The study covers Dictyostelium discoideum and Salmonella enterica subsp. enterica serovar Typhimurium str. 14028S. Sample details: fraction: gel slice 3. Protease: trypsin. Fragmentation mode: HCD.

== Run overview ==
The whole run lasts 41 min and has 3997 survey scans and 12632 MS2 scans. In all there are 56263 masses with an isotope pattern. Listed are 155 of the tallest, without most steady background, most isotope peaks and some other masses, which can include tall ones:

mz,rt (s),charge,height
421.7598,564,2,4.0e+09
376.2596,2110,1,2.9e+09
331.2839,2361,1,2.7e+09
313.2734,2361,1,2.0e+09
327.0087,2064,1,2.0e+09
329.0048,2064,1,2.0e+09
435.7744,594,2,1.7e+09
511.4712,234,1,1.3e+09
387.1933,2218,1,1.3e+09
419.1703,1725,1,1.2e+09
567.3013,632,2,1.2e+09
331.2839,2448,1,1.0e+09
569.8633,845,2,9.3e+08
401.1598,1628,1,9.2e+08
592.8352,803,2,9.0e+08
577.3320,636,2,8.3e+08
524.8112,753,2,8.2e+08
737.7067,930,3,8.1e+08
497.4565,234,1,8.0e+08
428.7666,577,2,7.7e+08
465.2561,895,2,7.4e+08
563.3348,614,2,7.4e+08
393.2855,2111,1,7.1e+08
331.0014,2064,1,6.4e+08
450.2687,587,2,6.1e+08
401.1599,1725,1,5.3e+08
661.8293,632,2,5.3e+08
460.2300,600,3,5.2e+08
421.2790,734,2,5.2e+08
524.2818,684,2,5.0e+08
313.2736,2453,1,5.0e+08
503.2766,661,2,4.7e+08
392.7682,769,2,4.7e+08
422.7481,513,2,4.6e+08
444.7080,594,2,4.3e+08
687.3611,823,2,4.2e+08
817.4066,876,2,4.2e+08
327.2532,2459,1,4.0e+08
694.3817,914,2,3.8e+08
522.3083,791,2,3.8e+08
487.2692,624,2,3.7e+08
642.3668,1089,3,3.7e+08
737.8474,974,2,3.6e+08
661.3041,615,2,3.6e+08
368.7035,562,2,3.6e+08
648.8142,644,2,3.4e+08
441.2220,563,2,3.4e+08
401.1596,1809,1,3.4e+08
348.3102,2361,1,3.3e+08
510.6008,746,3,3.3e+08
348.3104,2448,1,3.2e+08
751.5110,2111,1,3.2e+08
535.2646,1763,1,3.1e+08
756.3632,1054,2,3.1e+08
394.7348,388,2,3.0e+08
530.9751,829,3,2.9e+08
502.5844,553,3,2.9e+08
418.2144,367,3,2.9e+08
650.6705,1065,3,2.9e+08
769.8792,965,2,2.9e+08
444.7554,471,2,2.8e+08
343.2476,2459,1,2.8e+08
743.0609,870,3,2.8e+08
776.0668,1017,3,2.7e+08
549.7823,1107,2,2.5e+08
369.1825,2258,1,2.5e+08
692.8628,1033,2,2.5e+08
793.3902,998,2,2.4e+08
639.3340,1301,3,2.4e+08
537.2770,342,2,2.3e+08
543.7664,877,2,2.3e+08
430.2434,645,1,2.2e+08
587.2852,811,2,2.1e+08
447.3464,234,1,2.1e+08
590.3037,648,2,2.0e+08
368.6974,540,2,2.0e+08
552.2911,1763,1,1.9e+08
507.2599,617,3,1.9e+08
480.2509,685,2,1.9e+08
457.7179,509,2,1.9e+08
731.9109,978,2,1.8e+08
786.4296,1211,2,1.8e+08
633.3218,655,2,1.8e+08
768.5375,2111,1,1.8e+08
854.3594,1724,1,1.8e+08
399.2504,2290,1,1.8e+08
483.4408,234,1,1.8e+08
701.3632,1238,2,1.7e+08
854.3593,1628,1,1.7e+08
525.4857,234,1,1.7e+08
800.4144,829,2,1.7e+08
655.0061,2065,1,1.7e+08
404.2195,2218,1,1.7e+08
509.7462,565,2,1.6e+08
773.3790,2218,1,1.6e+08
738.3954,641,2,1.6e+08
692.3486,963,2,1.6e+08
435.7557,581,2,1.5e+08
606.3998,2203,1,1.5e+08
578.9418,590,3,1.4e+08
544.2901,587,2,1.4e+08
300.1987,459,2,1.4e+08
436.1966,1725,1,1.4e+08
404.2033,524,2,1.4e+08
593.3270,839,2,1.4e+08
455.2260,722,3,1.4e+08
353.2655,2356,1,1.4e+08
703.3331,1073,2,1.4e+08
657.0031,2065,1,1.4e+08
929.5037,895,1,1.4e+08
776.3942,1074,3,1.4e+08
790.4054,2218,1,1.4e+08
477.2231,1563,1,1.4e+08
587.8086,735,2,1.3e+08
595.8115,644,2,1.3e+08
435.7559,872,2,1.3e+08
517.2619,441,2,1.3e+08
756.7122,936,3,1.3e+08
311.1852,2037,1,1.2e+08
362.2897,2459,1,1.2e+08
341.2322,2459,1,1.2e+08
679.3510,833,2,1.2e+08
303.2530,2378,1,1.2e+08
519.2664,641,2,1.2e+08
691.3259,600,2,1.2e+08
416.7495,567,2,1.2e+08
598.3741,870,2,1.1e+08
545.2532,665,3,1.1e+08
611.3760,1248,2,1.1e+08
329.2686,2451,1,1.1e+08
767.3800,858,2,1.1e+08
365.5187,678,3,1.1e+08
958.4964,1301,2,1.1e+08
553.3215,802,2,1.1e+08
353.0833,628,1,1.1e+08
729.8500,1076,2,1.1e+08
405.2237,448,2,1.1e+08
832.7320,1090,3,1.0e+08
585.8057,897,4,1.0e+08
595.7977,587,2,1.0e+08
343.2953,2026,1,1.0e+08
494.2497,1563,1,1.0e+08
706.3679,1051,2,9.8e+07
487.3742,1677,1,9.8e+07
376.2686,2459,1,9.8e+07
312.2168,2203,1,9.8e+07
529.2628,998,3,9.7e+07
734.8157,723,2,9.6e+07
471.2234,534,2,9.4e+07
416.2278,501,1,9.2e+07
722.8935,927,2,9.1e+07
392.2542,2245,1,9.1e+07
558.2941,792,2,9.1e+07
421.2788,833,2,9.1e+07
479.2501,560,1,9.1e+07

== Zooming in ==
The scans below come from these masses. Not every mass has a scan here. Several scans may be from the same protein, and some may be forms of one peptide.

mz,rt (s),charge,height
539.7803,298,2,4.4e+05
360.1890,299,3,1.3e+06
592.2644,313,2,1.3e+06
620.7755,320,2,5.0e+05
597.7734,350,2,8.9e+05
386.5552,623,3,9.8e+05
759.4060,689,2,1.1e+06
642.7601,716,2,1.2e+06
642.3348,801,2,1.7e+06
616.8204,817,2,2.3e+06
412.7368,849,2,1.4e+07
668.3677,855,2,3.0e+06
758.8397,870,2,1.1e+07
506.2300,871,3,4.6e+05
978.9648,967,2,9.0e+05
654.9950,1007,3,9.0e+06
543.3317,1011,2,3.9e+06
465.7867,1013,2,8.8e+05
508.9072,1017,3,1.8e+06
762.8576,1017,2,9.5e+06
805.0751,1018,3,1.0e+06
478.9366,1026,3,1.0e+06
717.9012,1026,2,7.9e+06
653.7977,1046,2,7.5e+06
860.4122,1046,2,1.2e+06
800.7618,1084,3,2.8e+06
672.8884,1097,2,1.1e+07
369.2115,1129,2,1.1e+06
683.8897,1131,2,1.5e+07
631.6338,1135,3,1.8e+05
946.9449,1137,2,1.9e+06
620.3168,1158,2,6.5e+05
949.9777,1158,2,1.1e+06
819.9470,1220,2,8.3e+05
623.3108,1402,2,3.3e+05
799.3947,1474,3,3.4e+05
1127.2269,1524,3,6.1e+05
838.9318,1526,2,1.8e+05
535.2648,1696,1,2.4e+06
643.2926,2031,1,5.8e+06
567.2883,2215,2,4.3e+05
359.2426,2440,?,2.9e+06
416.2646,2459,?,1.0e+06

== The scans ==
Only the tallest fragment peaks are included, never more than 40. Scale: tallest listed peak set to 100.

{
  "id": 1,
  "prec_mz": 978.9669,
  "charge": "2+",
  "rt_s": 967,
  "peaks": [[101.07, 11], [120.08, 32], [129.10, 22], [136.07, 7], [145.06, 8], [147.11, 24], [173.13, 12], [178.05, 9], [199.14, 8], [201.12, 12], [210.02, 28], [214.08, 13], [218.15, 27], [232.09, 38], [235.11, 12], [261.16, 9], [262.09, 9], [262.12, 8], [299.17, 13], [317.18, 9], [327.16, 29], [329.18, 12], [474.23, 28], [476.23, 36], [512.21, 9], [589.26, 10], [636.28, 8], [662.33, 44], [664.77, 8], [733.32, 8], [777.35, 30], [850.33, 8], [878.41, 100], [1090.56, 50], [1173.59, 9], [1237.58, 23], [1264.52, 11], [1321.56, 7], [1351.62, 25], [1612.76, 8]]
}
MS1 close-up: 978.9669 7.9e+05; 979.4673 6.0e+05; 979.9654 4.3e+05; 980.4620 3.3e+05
Peak labels:
ion	m/z
y1	147.11
y2	218.15
y4	476.23
y6	662.33
y7	777.35
y8	878.41
y10	1090.56
y11	1237.58
y12	1351.62
y14	1612.76
b2	145.06
b3	232.09
y1-H2O	129.10
y2-NH3	201.12
y3-H2O	329.18
y11-CH4SO	1173.59
b3-H2O	214.08
b4-H2O	327.16
b5-H2O	474.23
b6-NH3	589.26
b8-NH3	850.33
int IF	261.16
int NM[Oxidation]	262.09
int FN	262.12
immonium F	120.08
Matches:
#1 SGSIFNNM[Oxidation]IVTDSVEEAK [99%]
Protein: Calreticulin (crtA, Q23858)

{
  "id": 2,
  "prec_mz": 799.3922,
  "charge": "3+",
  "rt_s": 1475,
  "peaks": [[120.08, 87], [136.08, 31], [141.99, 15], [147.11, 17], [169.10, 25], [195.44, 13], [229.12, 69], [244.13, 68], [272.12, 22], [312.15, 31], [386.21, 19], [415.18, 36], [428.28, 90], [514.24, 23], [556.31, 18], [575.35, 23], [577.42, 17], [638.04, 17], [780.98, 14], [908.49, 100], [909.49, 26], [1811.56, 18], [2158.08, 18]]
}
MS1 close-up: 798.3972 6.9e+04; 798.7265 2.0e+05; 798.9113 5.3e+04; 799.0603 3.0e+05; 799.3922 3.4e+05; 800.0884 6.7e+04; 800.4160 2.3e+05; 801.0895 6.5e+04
Peak labels:
ion	m/z
y1	147.11
y4	428.28
y5	575.35
y8	908.49
b2	229.12
int PA	169.10
int DIDA	415.18
immonium F	120.08
Matches:
#1 IDIDAVSDC[Carbamidomethyl]GLNNVFDAFPALK with an M+2 precursor [45%]
#2 IDIDAVSDC[Carbamidomethyl]GLN[Deamidated]NVFDAFPALK with an M+1 precursor [10%]
#3 IDIDAVSDC[Carbamidomethyl]GLNN[Deamidated]VFDAFPALK with an M+1 precursor [5%]
Protein: IPT/TIG domain-containing protein (DDB_G0284807, Q54P41), if the peptide is right

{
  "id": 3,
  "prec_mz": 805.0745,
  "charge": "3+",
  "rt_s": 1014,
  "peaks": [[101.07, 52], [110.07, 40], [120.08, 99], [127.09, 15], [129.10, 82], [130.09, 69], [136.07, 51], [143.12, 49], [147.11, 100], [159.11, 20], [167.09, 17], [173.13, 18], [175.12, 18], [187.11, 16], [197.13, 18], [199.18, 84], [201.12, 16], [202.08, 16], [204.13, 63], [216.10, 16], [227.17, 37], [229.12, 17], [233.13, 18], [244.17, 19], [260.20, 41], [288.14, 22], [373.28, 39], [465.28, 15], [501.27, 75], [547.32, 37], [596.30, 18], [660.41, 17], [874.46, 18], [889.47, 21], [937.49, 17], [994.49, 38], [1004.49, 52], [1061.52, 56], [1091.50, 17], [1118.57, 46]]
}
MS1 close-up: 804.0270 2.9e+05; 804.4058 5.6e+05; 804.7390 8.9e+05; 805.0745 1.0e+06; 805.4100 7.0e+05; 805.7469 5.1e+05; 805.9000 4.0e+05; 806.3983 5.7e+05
Peak labels: no ion series assigned
Matches: no peptide assigned

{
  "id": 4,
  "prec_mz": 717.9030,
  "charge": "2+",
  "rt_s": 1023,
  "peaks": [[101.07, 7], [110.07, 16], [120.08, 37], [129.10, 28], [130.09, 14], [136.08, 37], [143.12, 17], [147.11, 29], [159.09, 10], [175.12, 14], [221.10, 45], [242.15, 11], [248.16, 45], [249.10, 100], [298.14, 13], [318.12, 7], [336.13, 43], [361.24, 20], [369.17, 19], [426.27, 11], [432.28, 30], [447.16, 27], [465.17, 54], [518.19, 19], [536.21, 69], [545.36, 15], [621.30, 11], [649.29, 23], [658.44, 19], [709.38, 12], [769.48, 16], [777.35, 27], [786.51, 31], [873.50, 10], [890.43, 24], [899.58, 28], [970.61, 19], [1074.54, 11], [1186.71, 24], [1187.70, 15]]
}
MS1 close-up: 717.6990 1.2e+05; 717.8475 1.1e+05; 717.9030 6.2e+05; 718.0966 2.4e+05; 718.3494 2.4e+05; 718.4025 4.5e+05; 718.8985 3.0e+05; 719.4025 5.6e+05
Peak labels:
ion	m/z
y1	147.11
y2	248.16
y3	361.24
y4	432.28
y5	545.36
y6	658.44
y7	786.51
y8	899.58
y11	1186.71
b2	249.10
b3	336.13
b4	465.17
b5	536.21
b6	649.29
b7	777.35
b8	890.43
y1-H2O	129.10
y1-NH3	130.09
y7-NH3	769.48
b3-H2O	318.12
b4-H2O	447.16
b5-H2O	518.19
a2	221.10
a6	621.30
parent-NH3^2+	709.38
int IQ	242.15
int AIQL	426.27
immonium Q	101.07
immonium H	110.07
Matches:
#1 [Gln->pyro-Glu]-QHSEAIQLLALTK [99%]
Protein: IPT/TIG domain-containing protein (DDB_G0281967, Q54T73)

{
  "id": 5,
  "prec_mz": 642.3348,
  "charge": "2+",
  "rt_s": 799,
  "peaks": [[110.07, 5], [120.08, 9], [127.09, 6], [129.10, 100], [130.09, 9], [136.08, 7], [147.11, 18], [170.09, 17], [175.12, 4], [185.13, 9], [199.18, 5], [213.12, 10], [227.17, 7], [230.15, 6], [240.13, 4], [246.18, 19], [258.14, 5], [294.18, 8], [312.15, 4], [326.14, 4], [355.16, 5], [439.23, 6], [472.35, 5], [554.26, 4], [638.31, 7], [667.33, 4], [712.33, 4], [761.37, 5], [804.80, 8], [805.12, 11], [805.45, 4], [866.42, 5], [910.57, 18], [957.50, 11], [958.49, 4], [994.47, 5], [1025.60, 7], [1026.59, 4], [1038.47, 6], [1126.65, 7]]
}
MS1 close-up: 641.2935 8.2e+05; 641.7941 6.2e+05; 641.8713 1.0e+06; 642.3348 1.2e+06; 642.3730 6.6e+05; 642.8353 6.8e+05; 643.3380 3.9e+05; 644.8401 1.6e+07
Peak labels:
ion	m/z
y1	147.11
y2	246.18
y6	761.37
y8	957.50
b6	638.31
b9	1038.47
y1-H2O	129.10
y1-NH3	130.09
Matches:
#1 [Gln->pyro-Glu]-QSKPVDWVDVK [99%]
Protein: Calreticulin (crtA, Q23858)

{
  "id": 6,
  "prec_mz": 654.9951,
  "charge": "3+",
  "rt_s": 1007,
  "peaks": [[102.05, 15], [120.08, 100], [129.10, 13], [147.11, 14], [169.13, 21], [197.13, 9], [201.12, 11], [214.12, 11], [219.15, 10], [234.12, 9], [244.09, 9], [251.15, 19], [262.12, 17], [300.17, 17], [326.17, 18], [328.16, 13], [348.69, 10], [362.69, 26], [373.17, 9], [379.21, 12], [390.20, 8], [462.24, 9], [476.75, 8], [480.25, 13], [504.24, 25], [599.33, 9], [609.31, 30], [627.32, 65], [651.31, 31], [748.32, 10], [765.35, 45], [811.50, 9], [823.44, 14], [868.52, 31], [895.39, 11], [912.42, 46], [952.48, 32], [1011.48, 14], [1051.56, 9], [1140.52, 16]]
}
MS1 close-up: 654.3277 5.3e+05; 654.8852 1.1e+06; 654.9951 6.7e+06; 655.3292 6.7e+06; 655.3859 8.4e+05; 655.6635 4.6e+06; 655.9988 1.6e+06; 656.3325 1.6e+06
Peak labels:
ion	m/z
y1	147.11
y3	390.20
y4	504.24
y5	651.31
y6	765.35
y7	912.42
y8	1011.48
y9	1140.52
b2	251.15
b3	379.21
b4	480.25
b5	627.32
b6^2+	362.69
b7	823.44
b8	952.48
b8^2+	476.75
b9	1051.56
y1-H2O	129.10
y3-NH3	373.17
y6-NH3	748.32
y7-NH3	895.39
b4-H2O	462.24
b5-H2O	609.31
a5	599.33
int PV-CO	169.13
int PV	197.13
int FN-CO	234.12
int QD	244.09
int FN	262.12
int PVE	326.17
immonium E	102.05
immonium F	120.08
Matches:
#1 LHQTFPVEVFNFNQDK [99%]
Protein: IPT/TIG domain-containing protein (DDB_G0281967, Q54T73)

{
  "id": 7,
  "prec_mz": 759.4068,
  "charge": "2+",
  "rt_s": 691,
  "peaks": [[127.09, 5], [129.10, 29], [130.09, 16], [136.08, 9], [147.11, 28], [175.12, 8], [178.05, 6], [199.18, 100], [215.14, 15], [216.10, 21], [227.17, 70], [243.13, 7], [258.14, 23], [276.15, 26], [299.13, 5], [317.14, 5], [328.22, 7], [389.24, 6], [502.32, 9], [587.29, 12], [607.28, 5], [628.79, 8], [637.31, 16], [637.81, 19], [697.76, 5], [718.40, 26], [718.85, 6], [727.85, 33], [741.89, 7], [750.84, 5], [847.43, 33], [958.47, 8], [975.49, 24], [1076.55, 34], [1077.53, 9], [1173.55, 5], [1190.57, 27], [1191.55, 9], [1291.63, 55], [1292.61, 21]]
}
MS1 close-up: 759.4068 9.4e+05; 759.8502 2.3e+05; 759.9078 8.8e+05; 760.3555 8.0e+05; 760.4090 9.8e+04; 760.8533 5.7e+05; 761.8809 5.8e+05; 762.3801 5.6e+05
Peak labels:
ion	m/z
y1	147.11
y2	276.15
y3	389.24
y4	502.32
y6	718.40
y7	847.43
y8	975.49
y9	1076.55
y10	1190.57
y11	1291.63
b2	227.17
b3	328.22
y1-H2O	129.10
y1-NH3	130.09
y2-H2O	258.14
y8-NH3	958.47
y10-NH3	1173.55
y10-NH3^2+	587.29
y11-H2O^2+	637.31
y11-NH3^2+	637.81
a2	199.18
int LT	215.14
int TN	216.10
int EL	243.13
int TNT-H2O	299.13
int TNT	317.14
Matches:
#1 LLTNTQESELIEK [99%]
Protein: Protein CASP (scdA, Q54R70)

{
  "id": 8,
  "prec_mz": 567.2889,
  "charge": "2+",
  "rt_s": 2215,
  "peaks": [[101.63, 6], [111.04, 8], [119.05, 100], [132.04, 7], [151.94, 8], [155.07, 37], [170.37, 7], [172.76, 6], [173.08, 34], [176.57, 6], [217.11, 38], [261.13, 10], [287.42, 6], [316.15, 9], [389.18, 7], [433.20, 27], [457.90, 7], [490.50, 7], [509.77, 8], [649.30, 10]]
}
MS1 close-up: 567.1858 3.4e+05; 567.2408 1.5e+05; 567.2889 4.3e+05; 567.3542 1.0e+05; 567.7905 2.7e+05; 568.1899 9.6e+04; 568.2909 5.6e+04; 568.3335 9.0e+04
Peak labels: no ion series assigned
Matches: none found

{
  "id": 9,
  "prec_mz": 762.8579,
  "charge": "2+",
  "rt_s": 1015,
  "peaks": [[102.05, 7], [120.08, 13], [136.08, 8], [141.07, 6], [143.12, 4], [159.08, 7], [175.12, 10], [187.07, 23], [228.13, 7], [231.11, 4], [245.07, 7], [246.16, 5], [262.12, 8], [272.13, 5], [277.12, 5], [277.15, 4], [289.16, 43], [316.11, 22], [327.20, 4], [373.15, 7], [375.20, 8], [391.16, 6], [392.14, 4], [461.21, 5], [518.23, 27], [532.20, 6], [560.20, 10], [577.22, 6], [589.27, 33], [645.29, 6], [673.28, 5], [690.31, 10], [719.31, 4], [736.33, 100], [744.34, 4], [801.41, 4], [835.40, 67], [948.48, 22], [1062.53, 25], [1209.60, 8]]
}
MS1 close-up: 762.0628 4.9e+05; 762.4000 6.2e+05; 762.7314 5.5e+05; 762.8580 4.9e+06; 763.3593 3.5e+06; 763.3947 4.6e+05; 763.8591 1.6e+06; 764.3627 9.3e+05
Peak labels:
ion	m/z
y1	175.12
y2	289.16
y4	461.21
y5	518.23
y6	589.27
y7	736.33
y8	835.40
y9	948.48
y10	1062.53
y11	1209.60
b2	187.07
b3	316.11
b5	577.22
b6	690.31
y2-NH3	272.13
y7-NH3	719.31
b5-NH3	560.20
b6-NH3	673.28
a2	159.08
int NL	228.13
int DE	245.07
int FN	262.12
int NLV	327.20
int EFN-H2O	373.15
int FNL	375.20
int EFN	391.16
int DEF	392.14
immonium E	102.05
immonium F	120.08
Matches:
#1 ADEFNLVFAGGDNR [99%]
Protein: IPT/TIG domain-containing protein (DDB_G0281967, Q54T73)

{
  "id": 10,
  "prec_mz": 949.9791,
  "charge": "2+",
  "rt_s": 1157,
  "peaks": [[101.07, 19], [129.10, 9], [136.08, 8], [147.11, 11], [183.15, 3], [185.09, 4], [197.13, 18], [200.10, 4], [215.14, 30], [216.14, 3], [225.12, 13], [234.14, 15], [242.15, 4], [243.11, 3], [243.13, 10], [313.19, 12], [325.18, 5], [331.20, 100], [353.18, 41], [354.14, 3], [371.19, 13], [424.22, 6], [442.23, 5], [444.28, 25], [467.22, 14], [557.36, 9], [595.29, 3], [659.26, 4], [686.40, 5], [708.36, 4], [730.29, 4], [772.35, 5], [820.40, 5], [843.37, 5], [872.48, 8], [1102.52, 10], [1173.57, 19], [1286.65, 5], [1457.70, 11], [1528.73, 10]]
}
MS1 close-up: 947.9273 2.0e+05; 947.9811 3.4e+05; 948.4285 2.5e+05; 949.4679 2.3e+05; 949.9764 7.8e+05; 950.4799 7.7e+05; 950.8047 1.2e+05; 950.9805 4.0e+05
Peak labels:
ion	m/z
y1	147.11
y2	234.14
y3	331.20
y4	444.28
y5	557.36
y6	686.40
y7	872.48
y9	1102.52
y10	1173.57
y11	1286.65
y13	1457.70
y14	1528.73
b2	243.13
b3	371.19
b4	442.23
y1-H2O	129.10
y2-H2O	216.14
y3-H2O	313.19
y15-NH3^2+	820.40
b2-H2O	225.12
b3-H2O	353.18
b4-H2O	424.22
b6-H2O	595.29
b7-H2O	708.36
a2	215.14
int PS	185.09
int QA	200.10
int IQ	242.15
int AGN	243.11
immonium Q	101.07
Matches:
#1 EIQAGNLADDWELLPSK [99%]
Protein: Calreticulin (crtA, Q23858)

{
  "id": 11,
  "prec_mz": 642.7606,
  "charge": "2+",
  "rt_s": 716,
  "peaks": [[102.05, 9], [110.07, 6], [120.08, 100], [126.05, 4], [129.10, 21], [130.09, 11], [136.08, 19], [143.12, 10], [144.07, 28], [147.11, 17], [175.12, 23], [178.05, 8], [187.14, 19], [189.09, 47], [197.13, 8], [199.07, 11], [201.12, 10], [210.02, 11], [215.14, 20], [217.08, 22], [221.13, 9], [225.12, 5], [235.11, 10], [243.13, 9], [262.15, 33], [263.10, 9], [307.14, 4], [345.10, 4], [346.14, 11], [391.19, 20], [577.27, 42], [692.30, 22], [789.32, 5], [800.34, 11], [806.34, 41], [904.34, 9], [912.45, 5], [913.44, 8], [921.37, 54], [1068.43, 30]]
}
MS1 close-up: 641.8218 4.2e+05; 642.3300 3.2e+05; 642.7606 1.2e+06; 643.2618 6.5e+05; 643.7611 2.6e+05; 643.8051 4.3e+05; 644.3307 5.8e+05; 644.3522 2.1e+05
Peak labels:
ion	m/z
y1	175.12
y2	262.15
y3	391.19
y4	577.27
y5	692.30
y6	806.34
y7	921.37
y8	1068.43
b2	217.08
y6-NH3	789.32
y7-NH3	904.34
b2-H2O	199.07
b3-H2O	346.14
a2	189.09
int FD-CO	235.11
int FD	263.10
int DND	345.10
immonium E	102.05
immonium F	120.08
Matches:
#1 DTFDNDWESR [99%]
Protein: Calreticulin (crtA, Q23858)

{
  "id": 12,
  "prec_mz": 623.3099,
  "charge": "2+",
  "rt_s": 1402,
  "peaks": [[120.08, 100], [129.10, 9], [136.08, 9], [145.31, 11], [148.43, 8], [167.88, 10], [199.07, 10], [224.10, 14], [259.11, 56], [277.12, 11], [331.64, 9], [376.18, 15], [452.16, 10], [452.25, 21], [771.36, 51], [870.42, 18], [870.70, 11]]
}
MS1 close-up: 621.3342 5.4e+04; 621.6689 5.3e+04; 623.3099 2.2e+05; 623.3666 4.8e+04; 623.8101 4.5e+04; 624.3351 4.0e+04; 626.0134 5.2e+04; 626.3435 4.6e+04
Peak labels:
ion	m/z
y4	452.25
y7	771.36
y8	870.42
b2	277.12
b3	376.18
y1-H2O	129.10
b2-H2O	259.11
immonium F	120.08
Matches:
#1 [Acetyl]-SFVVGFDFGTK [85%]
Protein: Heat shock protein 88 (hspH, Q6TMK3)

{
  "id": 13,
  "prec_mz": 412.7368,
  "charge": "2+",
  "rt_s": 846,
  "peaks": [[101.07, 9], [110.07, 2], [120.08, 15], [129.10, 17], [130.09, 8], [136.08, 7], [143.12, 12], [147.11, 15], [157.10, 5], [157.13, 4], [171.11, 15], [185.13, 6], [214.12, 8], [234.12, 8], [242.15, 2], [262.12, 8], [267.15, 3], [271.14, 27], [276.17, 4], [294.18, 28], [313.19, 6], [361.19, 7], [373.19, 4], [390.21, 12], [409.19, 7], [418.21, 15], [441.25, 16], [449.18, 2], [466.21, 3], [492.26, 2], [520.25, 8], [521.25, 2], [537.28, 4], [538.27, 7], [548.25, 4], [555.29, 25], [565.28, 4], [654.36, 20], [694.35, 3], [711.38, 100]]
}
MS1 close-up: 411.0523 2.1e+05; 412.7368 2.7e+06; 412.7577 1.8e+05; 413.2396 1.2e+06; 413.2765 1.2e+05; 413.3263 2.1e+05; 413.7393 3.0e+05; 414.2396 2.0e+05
Peak labels:
ion	m/z
y1	147.11
y2	294.18
y3	441.25
y4	555.29
y5	654.36
y6	711.38
b2	171.11
y1-H2O	129.10
y1-NH3	130.09
y2-H2O	276.17
y4-H2O	537.28
y4-NH3	538.27
y6-NH3	694.35
a2	143.12
int GV	157.10
int VN	214.12
int NF-CO	234.12
int NF	262.12
int GVN	271.14
int VNF	361.19
int NFF	409.19
int GVNF	418.21
immonium F	120.08
Matches:
#1 LGVNFFK [99%]
Protein: IPT/TIG domain-containing protein (DDB_G0281967, Q54T73)

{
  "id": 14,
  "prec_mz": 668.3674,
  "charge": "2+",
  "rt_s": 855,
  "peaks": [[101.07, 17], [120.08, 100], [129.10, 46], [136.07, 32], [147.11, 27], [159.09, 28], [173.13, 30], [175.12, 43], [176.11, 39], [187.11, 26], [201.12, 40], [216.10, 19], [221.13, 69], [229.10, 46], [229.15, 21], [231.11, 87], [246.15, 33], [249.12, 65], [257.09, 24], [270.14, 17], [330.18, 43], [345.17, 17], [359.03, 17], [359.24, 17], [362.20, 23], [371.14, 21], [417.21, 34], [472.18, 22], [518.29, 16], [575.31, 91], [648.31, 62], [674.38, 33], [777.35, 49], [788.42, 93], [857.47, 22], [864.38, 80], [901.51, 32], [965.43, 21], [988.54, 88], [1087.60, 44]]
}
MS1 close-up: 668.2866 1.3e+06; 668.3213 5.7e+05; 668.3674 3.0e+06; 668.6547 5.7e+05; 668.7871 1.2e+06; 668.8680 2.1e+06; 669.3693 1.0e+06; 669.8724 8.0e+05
Peak labels:
ion	m/z
y1	147.11
y3	362.20
y5	518.29
y6	575.31
y7	674.38
y8	788.42
y9	901.51
y10	988.54
y11	1087.60
b2	249.12
y1-H2O	129.10
y3-NH3	345.17
b2-H2O	231.11
b3-H2O	330.18
b4-H2O	417.21
a2	221.13
int TV-CO	173.13
int VS	187.11
int TV	201.12
int QS	216.10
immonium Q	101.07
immonium F	120.08
Matches:
#1 FTVSINVGGVQSK [99%]
Protein: IPT/TIG domain-containing protein (DDB_G0281967, Q54T73)

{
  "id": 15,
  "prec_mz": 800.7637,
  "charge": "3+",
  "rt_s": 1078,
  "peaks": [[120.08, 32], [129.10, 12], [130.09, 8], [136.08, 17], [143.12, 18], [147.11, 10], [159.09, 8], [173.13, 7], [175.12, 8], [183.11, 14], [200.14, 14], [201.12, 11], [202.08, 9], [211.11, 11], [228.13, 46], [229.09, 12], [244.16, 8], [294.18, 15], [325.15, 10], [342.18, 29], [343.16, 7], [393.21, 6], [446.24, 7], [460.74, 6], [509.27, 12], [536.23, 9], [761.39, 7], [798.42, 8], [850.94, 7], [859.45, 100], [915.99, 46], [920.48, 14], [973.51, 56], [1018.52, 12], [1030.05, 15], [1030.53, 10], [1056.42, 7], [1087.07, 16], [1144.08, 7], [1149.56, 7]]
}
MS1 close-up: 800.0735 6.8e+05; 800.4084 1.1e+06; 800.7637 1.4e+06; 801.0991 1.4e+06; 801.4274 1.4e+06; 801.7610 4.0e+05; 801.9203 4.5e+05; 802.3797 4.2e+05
Peak labels:
ion	m/z
y1	147.11
y2	294.18
y3^2+	183.11
y5	509.27
y9	920.48
y9^2+	460.74
y15^2+	761.39
y17^2+	859.45
y18^2+	915.99
y19^2+	973.51
y20^2+	1030.05
y21^2+	1087.07
y22^2+	1144.08
b2	228.13
b3	342.18
b20^2+	1018.52
y1-H2O	129.10
y1-NH3	130.09
y17-NH3^2+	850.94
b2-NH3	211.11
b3-NH3	325.15
a2	200.14
int SN	202.08
int NN	229.09
int NLD	343.16
immonium F	120.08
Matches:
#1 LNNLDIPVRPGSGFPSNIGSAFK [99%]
Protein: IPT/TIG domain-containing protein (DDB_G0281967, Q54T73)

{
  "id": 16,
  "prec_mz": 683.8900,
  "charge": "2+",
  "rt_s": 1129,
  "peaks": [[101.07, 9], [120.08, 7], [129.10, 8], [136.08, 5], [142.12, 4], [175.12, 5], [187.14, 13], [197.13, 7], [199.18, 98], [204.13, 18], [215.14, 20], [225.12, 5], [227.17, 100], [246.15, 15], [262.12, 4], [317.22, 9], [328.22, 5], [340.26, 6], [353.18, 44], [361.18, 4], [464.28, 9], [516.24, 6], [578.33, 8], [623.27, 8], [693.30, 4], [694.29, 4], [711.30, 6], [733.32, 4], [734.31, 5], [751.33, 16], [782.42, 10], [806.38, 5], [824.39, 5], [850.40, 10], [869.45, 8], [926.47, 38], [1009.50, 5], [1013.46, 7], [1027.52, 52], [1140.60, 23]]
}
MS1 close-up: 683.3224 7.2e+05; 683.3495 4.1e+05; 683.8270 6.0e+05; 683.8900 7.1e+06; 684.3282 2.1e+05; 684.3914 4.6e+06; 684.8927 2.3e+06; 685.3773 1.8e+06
Peak labels:
ion	m/z
y2	204.13
y3	317.22
y4	464.28
y5	578.33
y7	782.42
y8	869.45
y9	926.47
y10	1027.52
y11	1140.60
b2	227.17
b3	340.26
y1-H2O	129.10
y10-H2O	1009.50
a2	199.18
int IT-CO	187.14
int IT-H2O	197.13
int IT	215.14
int FN	262.12
int LIT	328.22
immonium F	120.08
Matches:
#1 LLITGSGFNFIGK [99%]
Protein: IPT/TIG domain-containing protein (DDB_G0281967, Q54T73)

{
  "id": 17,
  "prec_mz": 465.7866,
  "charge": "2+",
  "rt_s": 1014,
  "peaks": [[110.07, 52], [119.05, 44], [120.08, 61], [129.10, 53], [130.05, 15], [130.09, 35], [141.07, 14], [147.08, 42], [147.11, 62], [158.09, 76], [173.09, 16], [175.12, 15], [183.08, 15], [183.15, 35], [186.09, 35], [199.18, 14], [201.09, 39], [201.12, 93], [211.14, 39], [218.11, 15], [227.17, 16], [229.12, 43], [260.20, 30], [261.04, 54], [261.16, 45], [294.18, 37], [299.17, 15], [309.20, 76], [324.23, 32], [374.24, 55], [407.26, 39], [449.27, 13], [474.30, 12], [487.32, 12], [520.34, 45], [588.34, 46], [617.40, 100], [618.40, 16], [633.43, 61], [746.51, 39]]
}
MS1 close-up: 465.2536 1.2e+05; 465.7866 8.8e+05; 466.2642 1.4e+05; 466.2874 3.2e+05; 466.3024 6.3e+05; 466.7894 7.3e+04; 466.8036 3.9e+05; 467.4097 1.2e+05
Peak labels:
ion	m/z
y1	147.11
y2	294.18
y3	407.26
y4	520.34
y5	617.40
y5^2+	309.20
b2	201.09
y1-H2O	129.10
y1-NH3	130.09
b2-H2O	183.08
a2	173.09
int LPL	324.23
int LLF	374.24
immonium F	120.08
Matches:
#1 EALPLLFK [99%]
Protein: Hybrid signal transduction histidine kinase L (dhkL, Q54RP6)

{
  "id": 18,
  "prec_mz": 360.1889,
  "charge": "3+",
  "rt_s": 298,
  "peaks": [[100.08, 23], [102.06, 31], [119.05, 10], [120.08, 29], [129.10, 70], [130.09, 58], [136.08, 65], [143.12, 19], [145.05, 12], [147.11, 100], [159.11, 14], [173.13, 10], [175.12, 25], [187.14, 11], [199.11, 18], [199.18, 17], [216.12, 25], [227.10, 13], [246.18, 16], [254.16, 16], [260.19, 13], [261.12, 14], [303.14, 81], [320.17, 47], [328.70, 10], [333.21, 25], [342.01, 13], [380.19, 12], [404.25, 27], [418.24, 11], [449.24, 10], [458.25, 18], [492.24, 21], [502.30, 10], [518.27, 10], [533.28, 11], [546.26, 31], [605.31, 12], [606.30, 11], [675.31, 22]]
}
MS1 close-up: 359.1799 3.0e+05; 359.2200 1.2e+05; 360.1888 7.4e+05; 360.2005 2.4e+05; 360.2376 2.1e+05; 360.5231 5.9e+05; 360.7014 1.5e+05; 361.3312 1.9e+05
Peak labels:
ion	m/z
y1	147.11
y2	246.18
y3	333.21
y4	404.25
y7^2+	380.19
y8^2+	458.25
b2	320.17
b4	546.26
b5	675.31
y1-H2O	129.10
y1-NH3	130.09
y8-H2O^2+	449.24
b2-NH3	303.14
a4	518.27
int PE-CO	199.11
int PE	227.10
int RP	254.16
immonium E	102.06
immonium Y	136.08
Matches:
#1 YRPEEASVK [99%]
Protein: Large ribosomal subunit protein eL8 (rpl7a, Q54ZD1)

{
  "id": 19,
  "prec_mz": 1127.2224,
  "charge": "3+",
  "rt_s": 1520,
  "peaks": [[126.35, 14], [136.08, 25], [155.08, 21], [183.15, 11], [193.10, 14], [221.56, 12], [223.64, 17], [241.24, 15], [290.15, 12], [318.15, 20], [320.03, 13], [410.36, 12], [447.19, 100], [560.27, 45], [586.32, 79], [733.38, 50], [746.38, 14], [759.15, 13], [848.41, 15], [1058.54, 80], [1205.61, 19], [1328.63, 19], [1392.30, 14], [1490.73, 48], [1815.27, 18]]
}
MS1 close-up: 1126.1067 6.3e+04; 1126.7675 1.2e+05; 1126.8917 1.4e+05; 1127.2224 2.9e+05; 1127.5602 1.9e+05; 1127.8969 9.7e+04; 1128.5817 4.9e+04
Peak labels:
ion	m/z
y5	586.32
y6	733.38
y7	848.41
y9	1058.54
y10	1205.61
y13	1490.73
b12	1328.63
int PGYEL	560.27
immonium Y	136.08
Matches:
#1 SPAYYVSLYNGLPGYELPSTFPIDFPVNEK with an M+2 precursor [35%]
#2 SPAYYVSLYN[Deamidated]GLPGYELPSTFPIDFPVNEK with an M+1 precursor [25%]
Protein: IPT/TIG domain-containing protein (DDB_G0281967, Q54T73), if the peptide is right

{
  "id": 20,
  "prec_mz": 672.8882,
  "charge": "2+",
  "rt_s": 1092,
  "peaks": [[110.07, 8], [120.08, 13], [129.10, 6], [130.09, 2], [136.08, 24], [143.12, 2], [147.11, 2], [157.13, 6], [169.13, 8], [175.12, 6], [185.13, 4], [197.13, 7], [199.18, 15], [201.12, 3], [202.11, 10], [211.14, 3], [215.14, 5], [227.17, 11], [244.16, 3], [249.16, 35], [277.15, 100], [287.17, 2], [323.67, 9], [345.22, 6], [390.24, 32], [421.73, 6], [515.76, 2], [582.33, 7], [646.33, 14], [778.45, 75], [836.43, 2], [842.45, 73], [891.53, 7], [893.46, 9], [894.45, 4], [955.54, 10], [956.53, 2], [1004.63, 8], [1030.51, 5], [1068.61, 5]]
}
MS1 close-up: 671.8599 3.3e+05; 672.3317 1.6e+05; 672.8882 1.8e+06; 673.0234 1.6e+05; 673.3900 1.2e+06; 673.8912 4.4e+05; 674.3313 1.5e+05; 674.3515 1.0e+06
Peak labels:
ion	m/z
y1	175.12
y6	646.33
y6^2+	323.67
y8	842.45
y8^2+	421.73
y9	955.54
b2	277.15
b3	390.24
y6-CH4SO	582.33
y8-CH4SO	778.45
a2	249.16
int PV-CO	169.13
int PV	197.13
int LI-CO	199.18
int IP	211.14
int LI	227.17
immonium Y	136.08
Matches:
#1 YLIIPVPM[Oxidation]GIGR [90%]
Protein: IPT/TIG domain-containing protein (DDB_G0281967, Q54T73)

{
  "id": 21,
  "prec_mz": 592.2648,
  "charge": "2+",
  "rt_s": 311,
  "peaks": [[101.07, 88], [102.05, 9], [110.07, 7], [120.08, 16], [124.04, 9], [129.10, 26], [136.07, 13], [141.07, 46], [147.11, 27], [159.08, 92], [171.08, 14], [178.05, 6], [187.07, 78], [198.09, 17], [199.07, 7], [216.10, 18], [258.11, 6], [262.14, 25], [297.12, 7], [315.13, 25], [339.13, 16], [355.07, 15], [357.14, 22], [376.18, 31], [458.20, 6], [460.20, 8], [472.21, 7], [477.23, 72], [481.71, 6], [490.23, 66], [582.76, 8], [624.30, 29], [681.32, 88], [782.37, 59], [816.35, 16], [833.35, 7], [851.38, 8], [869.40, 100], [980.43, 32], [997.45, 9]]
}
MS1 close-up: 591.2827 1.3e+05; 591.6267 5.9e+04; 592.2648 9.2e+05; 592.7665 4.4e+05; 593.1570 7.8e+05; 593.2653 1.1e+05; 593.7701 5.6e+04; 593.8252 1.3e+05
Peak labels:
ion	m/z
y1	147.11
y2	262.14
y3	376.18
y4	477.23
y5	624.30
y6	681.32
y7	782.37
y8	869.40
y9	997.45
b2	187.07
b3	315.13
y1-H2O	129.10
y4-NH3	460.20
y8-H2O	851.38
y9-NH3	980.43
y9-H2O^2+	490.23
b3-H2O	297.12
a2	159.08
int QS-H2O	198.09
int QS	216.10
int EQ	258.11
immonium Q	101.07
immonium E	102.05
immonium F	120.08
Matches:
#1 GEQSTGFTNDK [99%]
Protein: IPT/TIG domain-containing protein (DDB_G0281967, Q54T73)

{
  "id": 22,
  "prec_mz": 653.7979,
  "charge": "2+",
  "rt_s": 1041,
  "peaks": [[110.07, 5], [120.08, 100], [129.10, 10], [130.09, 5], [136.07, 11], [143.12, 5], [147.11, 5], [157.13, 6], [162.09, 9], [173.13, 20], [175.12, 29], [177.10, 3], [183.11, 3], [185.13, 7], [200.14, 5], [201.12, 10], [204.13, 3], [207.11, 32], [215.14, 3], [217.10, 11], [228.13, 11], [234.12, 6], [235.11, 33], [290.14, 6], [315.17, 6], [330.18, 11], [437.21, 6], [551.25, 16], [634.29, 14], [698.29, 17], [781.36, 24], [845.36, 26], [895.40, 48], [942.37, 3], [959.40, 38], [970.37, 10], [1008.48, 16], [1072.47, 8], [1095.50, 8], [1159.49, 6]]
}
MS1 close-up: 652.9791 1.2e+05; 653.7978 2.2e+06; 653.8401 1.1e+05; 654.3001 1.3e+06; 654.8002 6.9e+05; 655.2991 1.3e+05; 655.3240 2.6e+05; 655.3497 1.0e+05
Peak labels:
ion	m/z
y1	175.12
y2	290.14
y3	437.21
y4	551.25
y5	698.29
y6	845.36
y7	959.40
y8	1072.47
b2	235.11
y5-CH4SO	634.29
y6-CH4SO	781.36
y7-CH4SO	895.40
y7-NH3	942.37
y8-CH4SO	1008.48
b2-H2O	217.10
b3-H2O	330.18
a2	207.11
int SI-CO	173.13
int SI-H2O	183.11
int IN-CO	200.14
int SI	201.12
int IN	228.13
int SIN	315.17
immonium F	120.08
Matches:
#1 FSINFM[Oxidation]NFDR [99%]
Protein: IPT/TIG domain-containing protein (DDB_G0281967, Q54T73)

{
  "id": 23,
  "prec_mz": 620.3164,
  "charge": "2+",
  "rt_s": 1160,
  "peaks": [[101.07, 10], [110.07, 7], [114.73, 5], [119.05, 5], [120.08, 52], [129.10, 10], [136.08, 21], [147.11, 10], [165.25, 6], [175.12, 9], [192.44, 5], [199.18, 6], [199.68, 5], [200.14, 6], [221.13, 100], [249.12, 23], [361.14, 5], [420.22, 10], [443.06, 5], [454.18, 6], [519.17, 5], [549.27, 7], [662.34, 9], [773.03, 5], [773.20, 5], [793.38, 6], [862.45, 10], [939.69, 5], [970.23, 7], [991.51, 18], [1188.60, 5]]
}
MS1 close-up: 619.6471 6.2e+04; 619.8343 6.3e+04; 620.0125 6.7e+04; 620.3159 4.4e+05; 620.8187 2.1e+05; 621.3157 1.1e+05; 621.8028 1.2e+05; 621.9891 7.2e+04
Peak labels:
ion	m/z
y1	147.11
y3	420.22
y4	549.27
y5	662.34
y7	862.45
y8	991.51
b2	249.12
y1-H2O	129.10
a2	221.13
immonium F	120.08
Matches:
#1 TFESILESWK [99%]
Protein: Protein CASP (scdA, Q54R70)

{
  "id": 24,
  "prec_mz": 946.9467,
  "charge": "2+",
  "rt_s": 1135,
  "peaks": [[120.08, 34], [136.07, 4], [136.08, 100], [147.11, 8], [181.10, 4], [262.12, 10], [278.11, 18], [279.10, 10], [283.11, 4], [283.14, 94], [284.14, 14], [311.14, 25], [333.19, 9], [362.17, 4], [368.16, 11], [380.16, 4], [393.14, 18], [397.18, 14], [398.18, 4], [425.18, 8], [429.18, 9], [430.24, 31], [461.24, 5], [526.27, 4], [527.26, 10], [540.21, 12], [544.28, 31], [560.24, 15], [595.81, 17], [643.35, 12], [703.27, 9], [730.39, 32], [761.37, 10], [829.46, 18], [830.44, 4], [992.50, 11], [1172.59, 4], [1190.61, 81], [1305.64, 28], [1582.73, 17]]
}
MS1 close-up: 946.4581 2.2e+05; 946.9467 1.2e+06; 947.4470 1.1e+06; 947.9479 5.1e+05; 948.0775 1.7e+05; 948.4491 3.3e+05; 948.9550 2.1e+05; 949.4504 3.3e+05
Peak labels:
ion	m/z
y1	147.11
y2	333.19
y3	430.24
y4	544.28
y5	643.35
y6	730.39
y7	829.46
y10	1190.61
y10^2+	595.81
y11	1305.64
b2	311.14
b3	368.16
b4	425.18
b6	703.27
y4-H2O	526.27
y4-NH3	527.26
a2	283.14
a4	397.18
int FGG	262.12
int GGY	278.11
int YD	279.10
int PW	284.14
int PTY	362.17
int GGYD	393.14
int NPW	398.18
int PTYV	461.24
immonium F	120.08
immonium Y	136.08
Matches:
#1 YFGGYDPTYVSVNPWK [99%]
Protein: IPT/TIG domain-containing protein (DDB_G0281967, Q54T73)

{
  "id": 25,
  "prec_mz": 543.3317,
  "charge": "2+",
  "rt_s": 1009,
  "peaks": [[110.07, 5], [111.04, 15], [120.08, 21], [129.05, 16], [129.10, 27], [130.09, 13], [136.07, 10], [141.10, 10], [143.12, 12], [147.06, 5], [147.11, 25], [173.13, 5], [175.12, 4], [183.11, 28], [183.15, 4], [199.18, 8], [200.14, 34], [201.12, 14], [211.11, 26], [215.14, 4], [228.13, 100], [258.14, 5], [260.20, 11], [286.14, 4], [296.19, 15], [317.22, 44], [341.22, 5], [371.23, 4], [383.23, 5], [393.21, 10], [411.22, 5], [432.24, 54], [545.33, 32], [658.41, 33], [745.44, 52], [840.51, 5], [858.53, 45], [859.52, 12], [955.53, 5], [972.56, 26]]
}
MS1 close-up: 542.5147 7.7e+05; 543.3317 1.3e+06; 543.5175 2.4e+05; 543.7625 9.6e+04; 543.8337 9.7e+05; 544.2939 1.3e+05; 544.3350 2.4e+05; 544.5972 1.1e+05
Peak labels:
ion	m/z
y1	147.11
y2	260.20
y3	317.22
y4	432.24
y5	545.33
y6	658.41
y7	745.44
y8	858.53
y9	972.56
b2	228.13
b3	341.22
y1-H2O	129.10
y1-NH3	130.09
y8-H2O	840.51
y9-NH3	955.53
b2-NH3	211.11
b4-NH3	411.22
a2	200.14
int LS-CO	173.13
int LS-H2O	183.11
int LS	201.12
int LN[Deamidated]G	286.14
Matches:
#1 INLSLLN[Deamidated]GIK [99%]
Protein: IPT/TIG domain-containing protein (DDB_G0281967, Q54T73)

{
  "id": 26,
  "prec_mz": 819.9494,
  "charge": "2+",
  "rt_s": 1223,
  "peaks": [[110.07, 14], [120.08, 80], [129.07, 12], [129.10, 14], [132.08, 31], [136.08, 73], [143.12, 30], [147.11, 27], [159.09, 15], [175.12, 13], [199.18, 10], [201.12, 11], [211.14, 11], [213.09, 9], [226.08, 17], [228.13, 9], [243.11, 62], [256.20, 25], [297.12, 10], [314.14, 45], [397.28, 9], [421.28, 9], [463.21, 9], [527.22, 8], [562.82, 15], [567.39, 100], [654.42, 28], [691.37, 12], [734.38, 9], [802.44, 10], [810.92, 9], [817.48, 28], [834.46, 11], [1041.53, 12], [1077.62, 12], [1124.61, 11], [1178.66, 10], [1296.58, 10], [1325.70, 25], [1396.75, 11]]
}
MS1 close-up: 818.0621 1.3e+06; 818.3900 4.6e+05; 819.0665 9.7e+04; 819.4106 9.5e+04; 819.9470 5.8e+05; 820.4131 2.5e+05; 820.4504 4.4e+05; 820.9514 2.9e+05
Peak labels:
ion	m/z
y1	147.11
y5	567.39
y6	654.42
y7	817.48
y9	1077.62
b2	243.11
b3	314.14
y1-H2O	129.10
b2-NH3	226.08
b3-NH3	297.12
int PL	211.14
int PPLI	421.28
immonium F	120.08
immonium Y	136.08
Matches:
#1 NQAFTFLYSPPLIK [99%]
Protein: IPT/TIG domain-containing protein (DDB_G0284807, Q54P41)

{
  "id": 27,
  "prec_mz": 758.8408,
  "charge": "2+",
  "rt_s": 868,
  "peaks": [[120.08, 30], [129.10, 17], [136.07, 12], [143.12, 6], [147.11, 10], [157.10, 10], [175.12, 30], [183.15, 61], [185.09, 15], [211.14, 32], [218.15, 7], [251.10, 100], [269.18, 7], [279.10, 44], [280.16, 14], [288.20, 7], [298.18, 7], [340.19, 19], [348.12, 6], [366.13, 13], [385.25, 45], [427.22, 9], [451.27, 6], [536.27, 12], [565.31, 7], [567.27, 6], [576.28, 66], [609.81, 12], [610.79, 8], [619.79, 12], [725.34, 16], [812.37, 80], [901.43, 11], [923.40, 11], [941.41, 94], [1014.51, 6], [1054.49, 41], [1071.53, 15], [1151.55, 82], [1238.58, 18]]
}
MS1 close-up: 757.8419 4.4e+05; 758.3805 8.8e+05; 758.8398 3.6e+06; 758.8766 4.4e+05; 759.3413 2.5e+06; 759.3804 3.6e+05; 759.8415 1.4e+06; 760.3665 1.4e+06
Peak labels:
ion	m/z
y1	175.12
y2	288.20
y3	451.27
y4	565.31
y5	725.34
y6	812.37
y7	941.41
y8	1054.49
y9	1151.55
y10	1238.58
y10^2+	619.79
b2	279.10
b3	366.13
y7-H2O	923.40
y9-H2O^2+	567.27
y10-H2O^2+	610.79
b3-H2O	348.12
a2	251.10
int SP-CO	157.10
int PL-CO	183.15
int SP	185.09
int PL	211.14
int SPL-H2O	280.16
int SPL	298.18
int PLE	340.19
int SPLE	427.22
immonium Y	136.07
Matches:
#1 DYSPLESC[Carbamidomethyl]NYIR [99%]
Protein: IPT/TIG domain-containing protein (DDB_G0281967, Q54T73)

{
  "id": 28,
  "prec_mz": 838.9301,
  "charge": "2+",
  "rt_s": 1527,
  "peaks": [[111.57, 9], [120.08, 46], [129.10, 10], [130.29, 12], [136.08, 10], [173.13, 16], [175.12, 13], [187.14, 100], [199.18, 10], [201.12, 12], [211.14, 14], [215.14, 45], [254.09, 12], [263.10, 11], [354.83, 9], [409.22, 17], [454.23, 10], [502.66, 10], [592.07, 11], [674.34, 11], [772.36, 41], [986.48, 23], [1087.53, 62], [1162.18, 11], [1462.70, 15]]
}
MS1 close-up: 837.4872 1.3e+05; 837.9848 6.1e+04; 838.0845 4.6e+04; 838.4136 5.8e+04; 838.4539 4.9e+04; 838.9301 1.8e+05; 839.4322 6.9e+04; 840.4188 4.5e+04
Peak labels:
ion	m/z
y1	175.12
y3	409.22
y6	772.36
y8	986.48
y9	1087.53
y12	1462.70
b2	215.14
a2	187.14
immonium F	120.08
immonium Y	136.08
Matches:
#1 TIFDITTLFTDYAR [90%]
Protein: Nucleoporin 155 (nup155, Q54F20)

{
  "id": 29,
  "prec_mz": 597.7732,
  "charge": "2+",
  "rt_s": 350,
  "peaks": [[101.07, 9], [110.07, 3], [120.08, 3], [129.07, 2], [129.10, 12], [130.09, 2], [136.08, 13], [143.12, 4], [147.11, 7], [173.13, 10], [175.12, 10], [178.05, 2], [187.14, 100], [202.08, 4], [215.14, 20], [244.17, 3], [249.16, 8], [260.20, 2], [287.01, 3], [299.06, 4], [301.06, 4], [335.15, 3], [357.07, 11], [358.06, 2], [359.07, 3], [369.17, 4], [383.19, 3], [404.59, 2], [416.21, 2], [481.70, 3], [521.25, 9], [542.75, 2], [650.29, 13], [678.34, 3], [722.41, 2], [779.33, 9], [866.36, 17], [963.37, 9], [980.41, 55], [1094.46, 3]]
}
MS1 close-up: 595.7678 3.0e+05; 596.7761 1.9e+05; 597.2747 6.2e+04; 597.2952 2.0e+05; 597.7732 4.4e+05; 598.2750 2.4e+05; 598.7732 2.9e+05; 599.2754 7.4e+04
Peak labels:
ion	m/z
y1	175.12
y2	335.15
y4	521.25
y5	650.29
y6	779.33
y7	866.36
y8	980.41
b2	215.14
b4	416.21
y8-NH3	963.37
y8-H2O^2+	481.70
a2	187.14
int NS	202.08
Matches:
#1 TINSEESVC[Carbamidomethyl]R [99%]
Protein: Heat shock protein 88 (hspH, Q6TMK3)

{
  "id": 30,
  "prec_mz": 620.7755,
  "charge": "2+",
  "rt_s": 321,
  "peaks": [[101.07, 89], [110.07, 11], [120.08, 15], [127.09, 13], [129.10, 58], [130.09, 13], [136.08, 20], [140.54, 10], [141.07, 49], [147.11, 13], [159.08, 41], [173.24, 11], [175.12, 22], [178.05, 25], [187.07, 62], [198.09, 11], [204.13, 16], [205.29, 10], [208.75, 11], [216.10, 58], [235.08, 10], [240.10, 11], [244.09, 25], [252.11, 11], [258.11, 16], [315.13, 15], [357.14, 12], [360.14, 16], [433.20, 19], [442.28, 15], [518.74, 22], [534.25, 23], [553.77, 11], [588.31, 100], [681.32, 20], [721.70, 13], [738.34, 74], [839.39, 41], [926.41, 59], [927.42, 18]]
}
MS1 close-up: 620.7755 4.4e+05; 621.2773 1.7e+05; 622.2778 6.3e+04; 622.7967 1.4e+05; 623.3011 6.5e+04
Compared with scan 21, this peptide measures about 57.02 Da heavier. Recurring here: that scan's b2, b3 and y1. Shifted by that mass: that scan's y3 to 433.20, y4 to 534.25, y5 to 681.32, y6 to 738.34, y7 to 839.39.
Peak labels:
ion	m/z
y1	147.11
y3	433.20
y4	534.25
y5	681.32
y6	738.34
y7	839.39
b2	187.07
b3	315.13
y1-H2O	129.10
y1-NH3	130.09
y9-H2O^2+	518.74
a2	159.08
immonium Q	101.07
immonium F	120.08
Matches:
#1 GEQSTGFTND[Carbamidomethyl]K [75%]
Protein: IPT/TIG domain-containing protein (DDB_G0281967, Q54T73), if the peptide is right

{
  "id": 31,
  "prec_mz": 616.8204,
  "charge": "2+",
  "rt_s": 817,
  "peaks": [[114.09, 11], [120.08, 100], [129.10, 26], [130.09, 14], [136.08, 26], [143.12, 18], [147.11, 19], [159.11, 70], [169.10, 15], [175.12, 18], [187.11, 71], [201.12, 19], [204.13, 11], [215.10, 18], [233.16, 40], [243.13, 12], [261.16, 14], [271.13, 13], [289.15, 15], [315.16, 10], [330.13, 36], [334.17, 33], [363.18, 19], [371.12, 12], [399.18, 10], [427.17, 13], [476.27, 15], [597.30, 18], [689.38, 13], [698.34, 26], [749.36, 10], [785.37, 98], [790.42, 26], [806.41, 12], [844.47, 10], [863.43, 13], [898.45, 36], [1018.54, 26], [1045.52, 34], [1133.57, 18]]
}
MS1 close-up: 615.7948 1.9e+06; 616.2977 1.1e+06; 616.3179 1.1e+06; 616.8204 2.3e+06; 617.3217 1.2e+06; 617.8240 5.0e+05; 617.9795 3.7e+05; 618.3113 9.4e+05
Peak labels:
ion	m/z
y1	175.12
y5	597.30
y6	698.34
y7	785.37
y8	898.45
y9	1045.52
b2	187.11
b3	334.17
b2-H2O	169.10
a2	159.11
int LS	201.12
int FL-CO	233.16
int FL	261.16
immonium F	120.08
Matches:
#1 SVFLSTSTSFR with an M+1 precursor [99%]
Protein: IPT/TIG domain-containing protein (DDB_G0284807, Q54P41)

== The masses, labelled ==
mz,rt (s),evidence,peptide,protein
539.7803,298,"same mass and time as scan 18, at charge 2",YRPEEASVK,rpl7a
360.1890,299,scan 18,YRPEEASVK,rpl7a
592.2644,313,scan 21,GEQSTGFTNDK,IPT/TIG domain-containing protein (Q54T73)
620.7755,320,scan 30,GEQSTGFTND[Carbamidomethyl]K (uncertain),"IPT/TIG domain-containing protein (Q54T73), if the peptide is right"
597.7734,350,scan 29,TINSEESVC[Carbamidomethyl]R,hspH
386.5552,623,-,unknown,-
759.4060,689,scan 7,LLTNTQESELIEK,scdA
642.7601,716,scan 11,DTFDNDWESR,crtA
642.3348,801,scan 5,[Gln->pyro-Glu]-QSKPVDWVDVK,crtA
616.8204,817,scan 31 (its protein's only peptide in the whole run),SVFLSTSTSFR with an M+1 precursor,IPT/TIG domain-containing protein (Q54P41) (rests on one peptide)
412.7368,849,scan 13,LGVNFFK,IPT/TIG domain-containing protein (Q54T73)
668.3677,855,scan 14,FTVSINVGGVQSK,IPT/TIG domain-containing protein (Q54T73)
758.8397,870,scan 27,DYSPLESC[Carbamidomethyl]NYIR,IPT/TIG domain-containing protein (Q54T73)
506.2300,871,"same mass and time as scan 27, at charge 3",DYSPLESC[Carbamidomethyl]NYIR,IPT/TIG domain-containing protein (Q54T73)
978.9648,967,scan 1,SGSIFNNM[Oxidation]IVTDSVEEAK,crtA
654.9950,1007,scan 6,LHQTFPVEVFNFNQDK,IPT/TIG domain-containing protein (Q54T73)
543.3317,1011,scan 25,INLSLLN[Deamidated]GIK,IPT/TIG domain-containing protein (Q54T73)
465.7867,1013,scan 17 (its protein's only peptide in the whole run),EALPLLFK,dhkL (rests on one peptide)
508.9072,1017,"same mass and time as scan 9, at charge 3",ADEFNLVFAGGDNR,IPT/TIG domain-containing protein (Q54T73)
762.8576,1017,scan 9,ADEFNLVFAGGDNR,IPT/TIG domain-containing protein (Q54T73)
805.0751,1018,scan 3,unknown,-
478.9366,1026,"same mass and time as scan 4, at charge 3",[Gln->pyro-Glu]-QHSEAIQLLALTK,IPT/TIG domain-containing protein (Q54T73)
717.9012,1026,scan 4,[Gln->pyro-Glu]-QHSEAIQLLALTK,IPT/TIG domain-containing protein (Q54T73)
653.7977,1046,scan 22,FSINFM[Oxidation]NFDR,IPT/TIG domain-containing protein (Q54T73)
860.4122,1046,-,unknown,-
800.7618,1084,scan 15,LNNLDIPVRPGSGFPSNIGSAFK,IPT/TIG domain-containing protein (Q54T73)
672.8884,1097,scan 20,YLIIPVPM[Oxidation]GIGR,IPT/TIG domain-containing protein (Q54T73)
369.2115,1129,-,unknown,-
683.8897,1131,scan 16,LLITGSGFNFIGK,IPT/TIG domain-containing protein (Q54T73)
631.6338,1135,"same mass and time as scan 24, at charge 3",YFGGYDPTYVSVNPWK,IPT/TIG domain-containing protein (Q54T73)
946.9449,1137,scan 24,YFGGYDPTYVSVNPWK,IPT/TIG domain-containing protein (Q54T73)
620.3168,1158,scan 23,TFESILESWK,scdA
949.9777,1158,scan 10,EIQAGNLADDWELLPSK,crtA
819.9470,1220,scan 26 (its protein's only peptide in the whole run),NQAFTFLYSPPLIK,IPT/TIG domain-containing protein (Q54P41) (rests on one peptide)
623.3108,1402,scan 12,[Acetyl]-SFVVGFDFGTK,hspH
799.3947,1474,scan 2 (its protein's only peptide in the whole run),IDIDAVSDC[Carbamidomethyl]GLNNVFDAFPALK with an M+2 precursor (only a guess),"IPT/TIG domain-containing protein (Q54P41), if the peptide is right (rests on one peptide)"
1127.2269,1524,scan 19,SPAYYVSLYNGLPGYELPSTFPIDFPVNEK with an M+2 precursor (only a guess),"IPT/TIG domain-containing protein (Q54T73), if the peptide is right"
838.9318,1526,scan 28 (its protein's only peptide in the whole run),TIFDITTLFTDYAR,nup155 (rests on one peptide)
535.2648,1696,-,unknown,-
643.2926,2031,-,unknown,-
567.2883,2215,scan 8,unknown,-
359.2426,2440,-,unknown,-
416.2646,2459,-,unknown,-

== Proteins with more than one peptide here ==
- Scans 1, 5, 10 and 11: 4 peptides of Calreticulin (crtA, Q23858). These scans cover residues 25-34, 190-206, 213-223 and 324-341 of its 424 residues.
- Scans 4, 6, 9, 13, 14, 15, 16, 20, 21, 22, 24, 25 and 27: 13 peptides of IPT/TIG domain-containing protein (DDB_G0281967, Q54T73). These scans cover residues 30-42, 70-79, 152-158, 189-211, 247-256, 306-331, 373-388, 435-450, 507-529, 555-567 and 606-618 of its 707 residues. Scans 19 and 30 may belong here too.
- Scans 7 and 23: 2 peptides of Protein CASP (scdA, Q54R70). These scans cover residues 74-83 and 481-493 of its 861 residues.
- Scans 12 and 29: 2 peptides of Heat shock protein 88 (hspH, Q6TMK3). These scans cover residues 2-12 and 362-371 of its 772 residues.
- Scans 26 and 31: 2 peptides of IPT/TIG domain-containing protein (DDB_G0284807, Q54P41). These scans cover residues 369-379 and 569-582 of its 992 residues. Scan 2 may belong here too.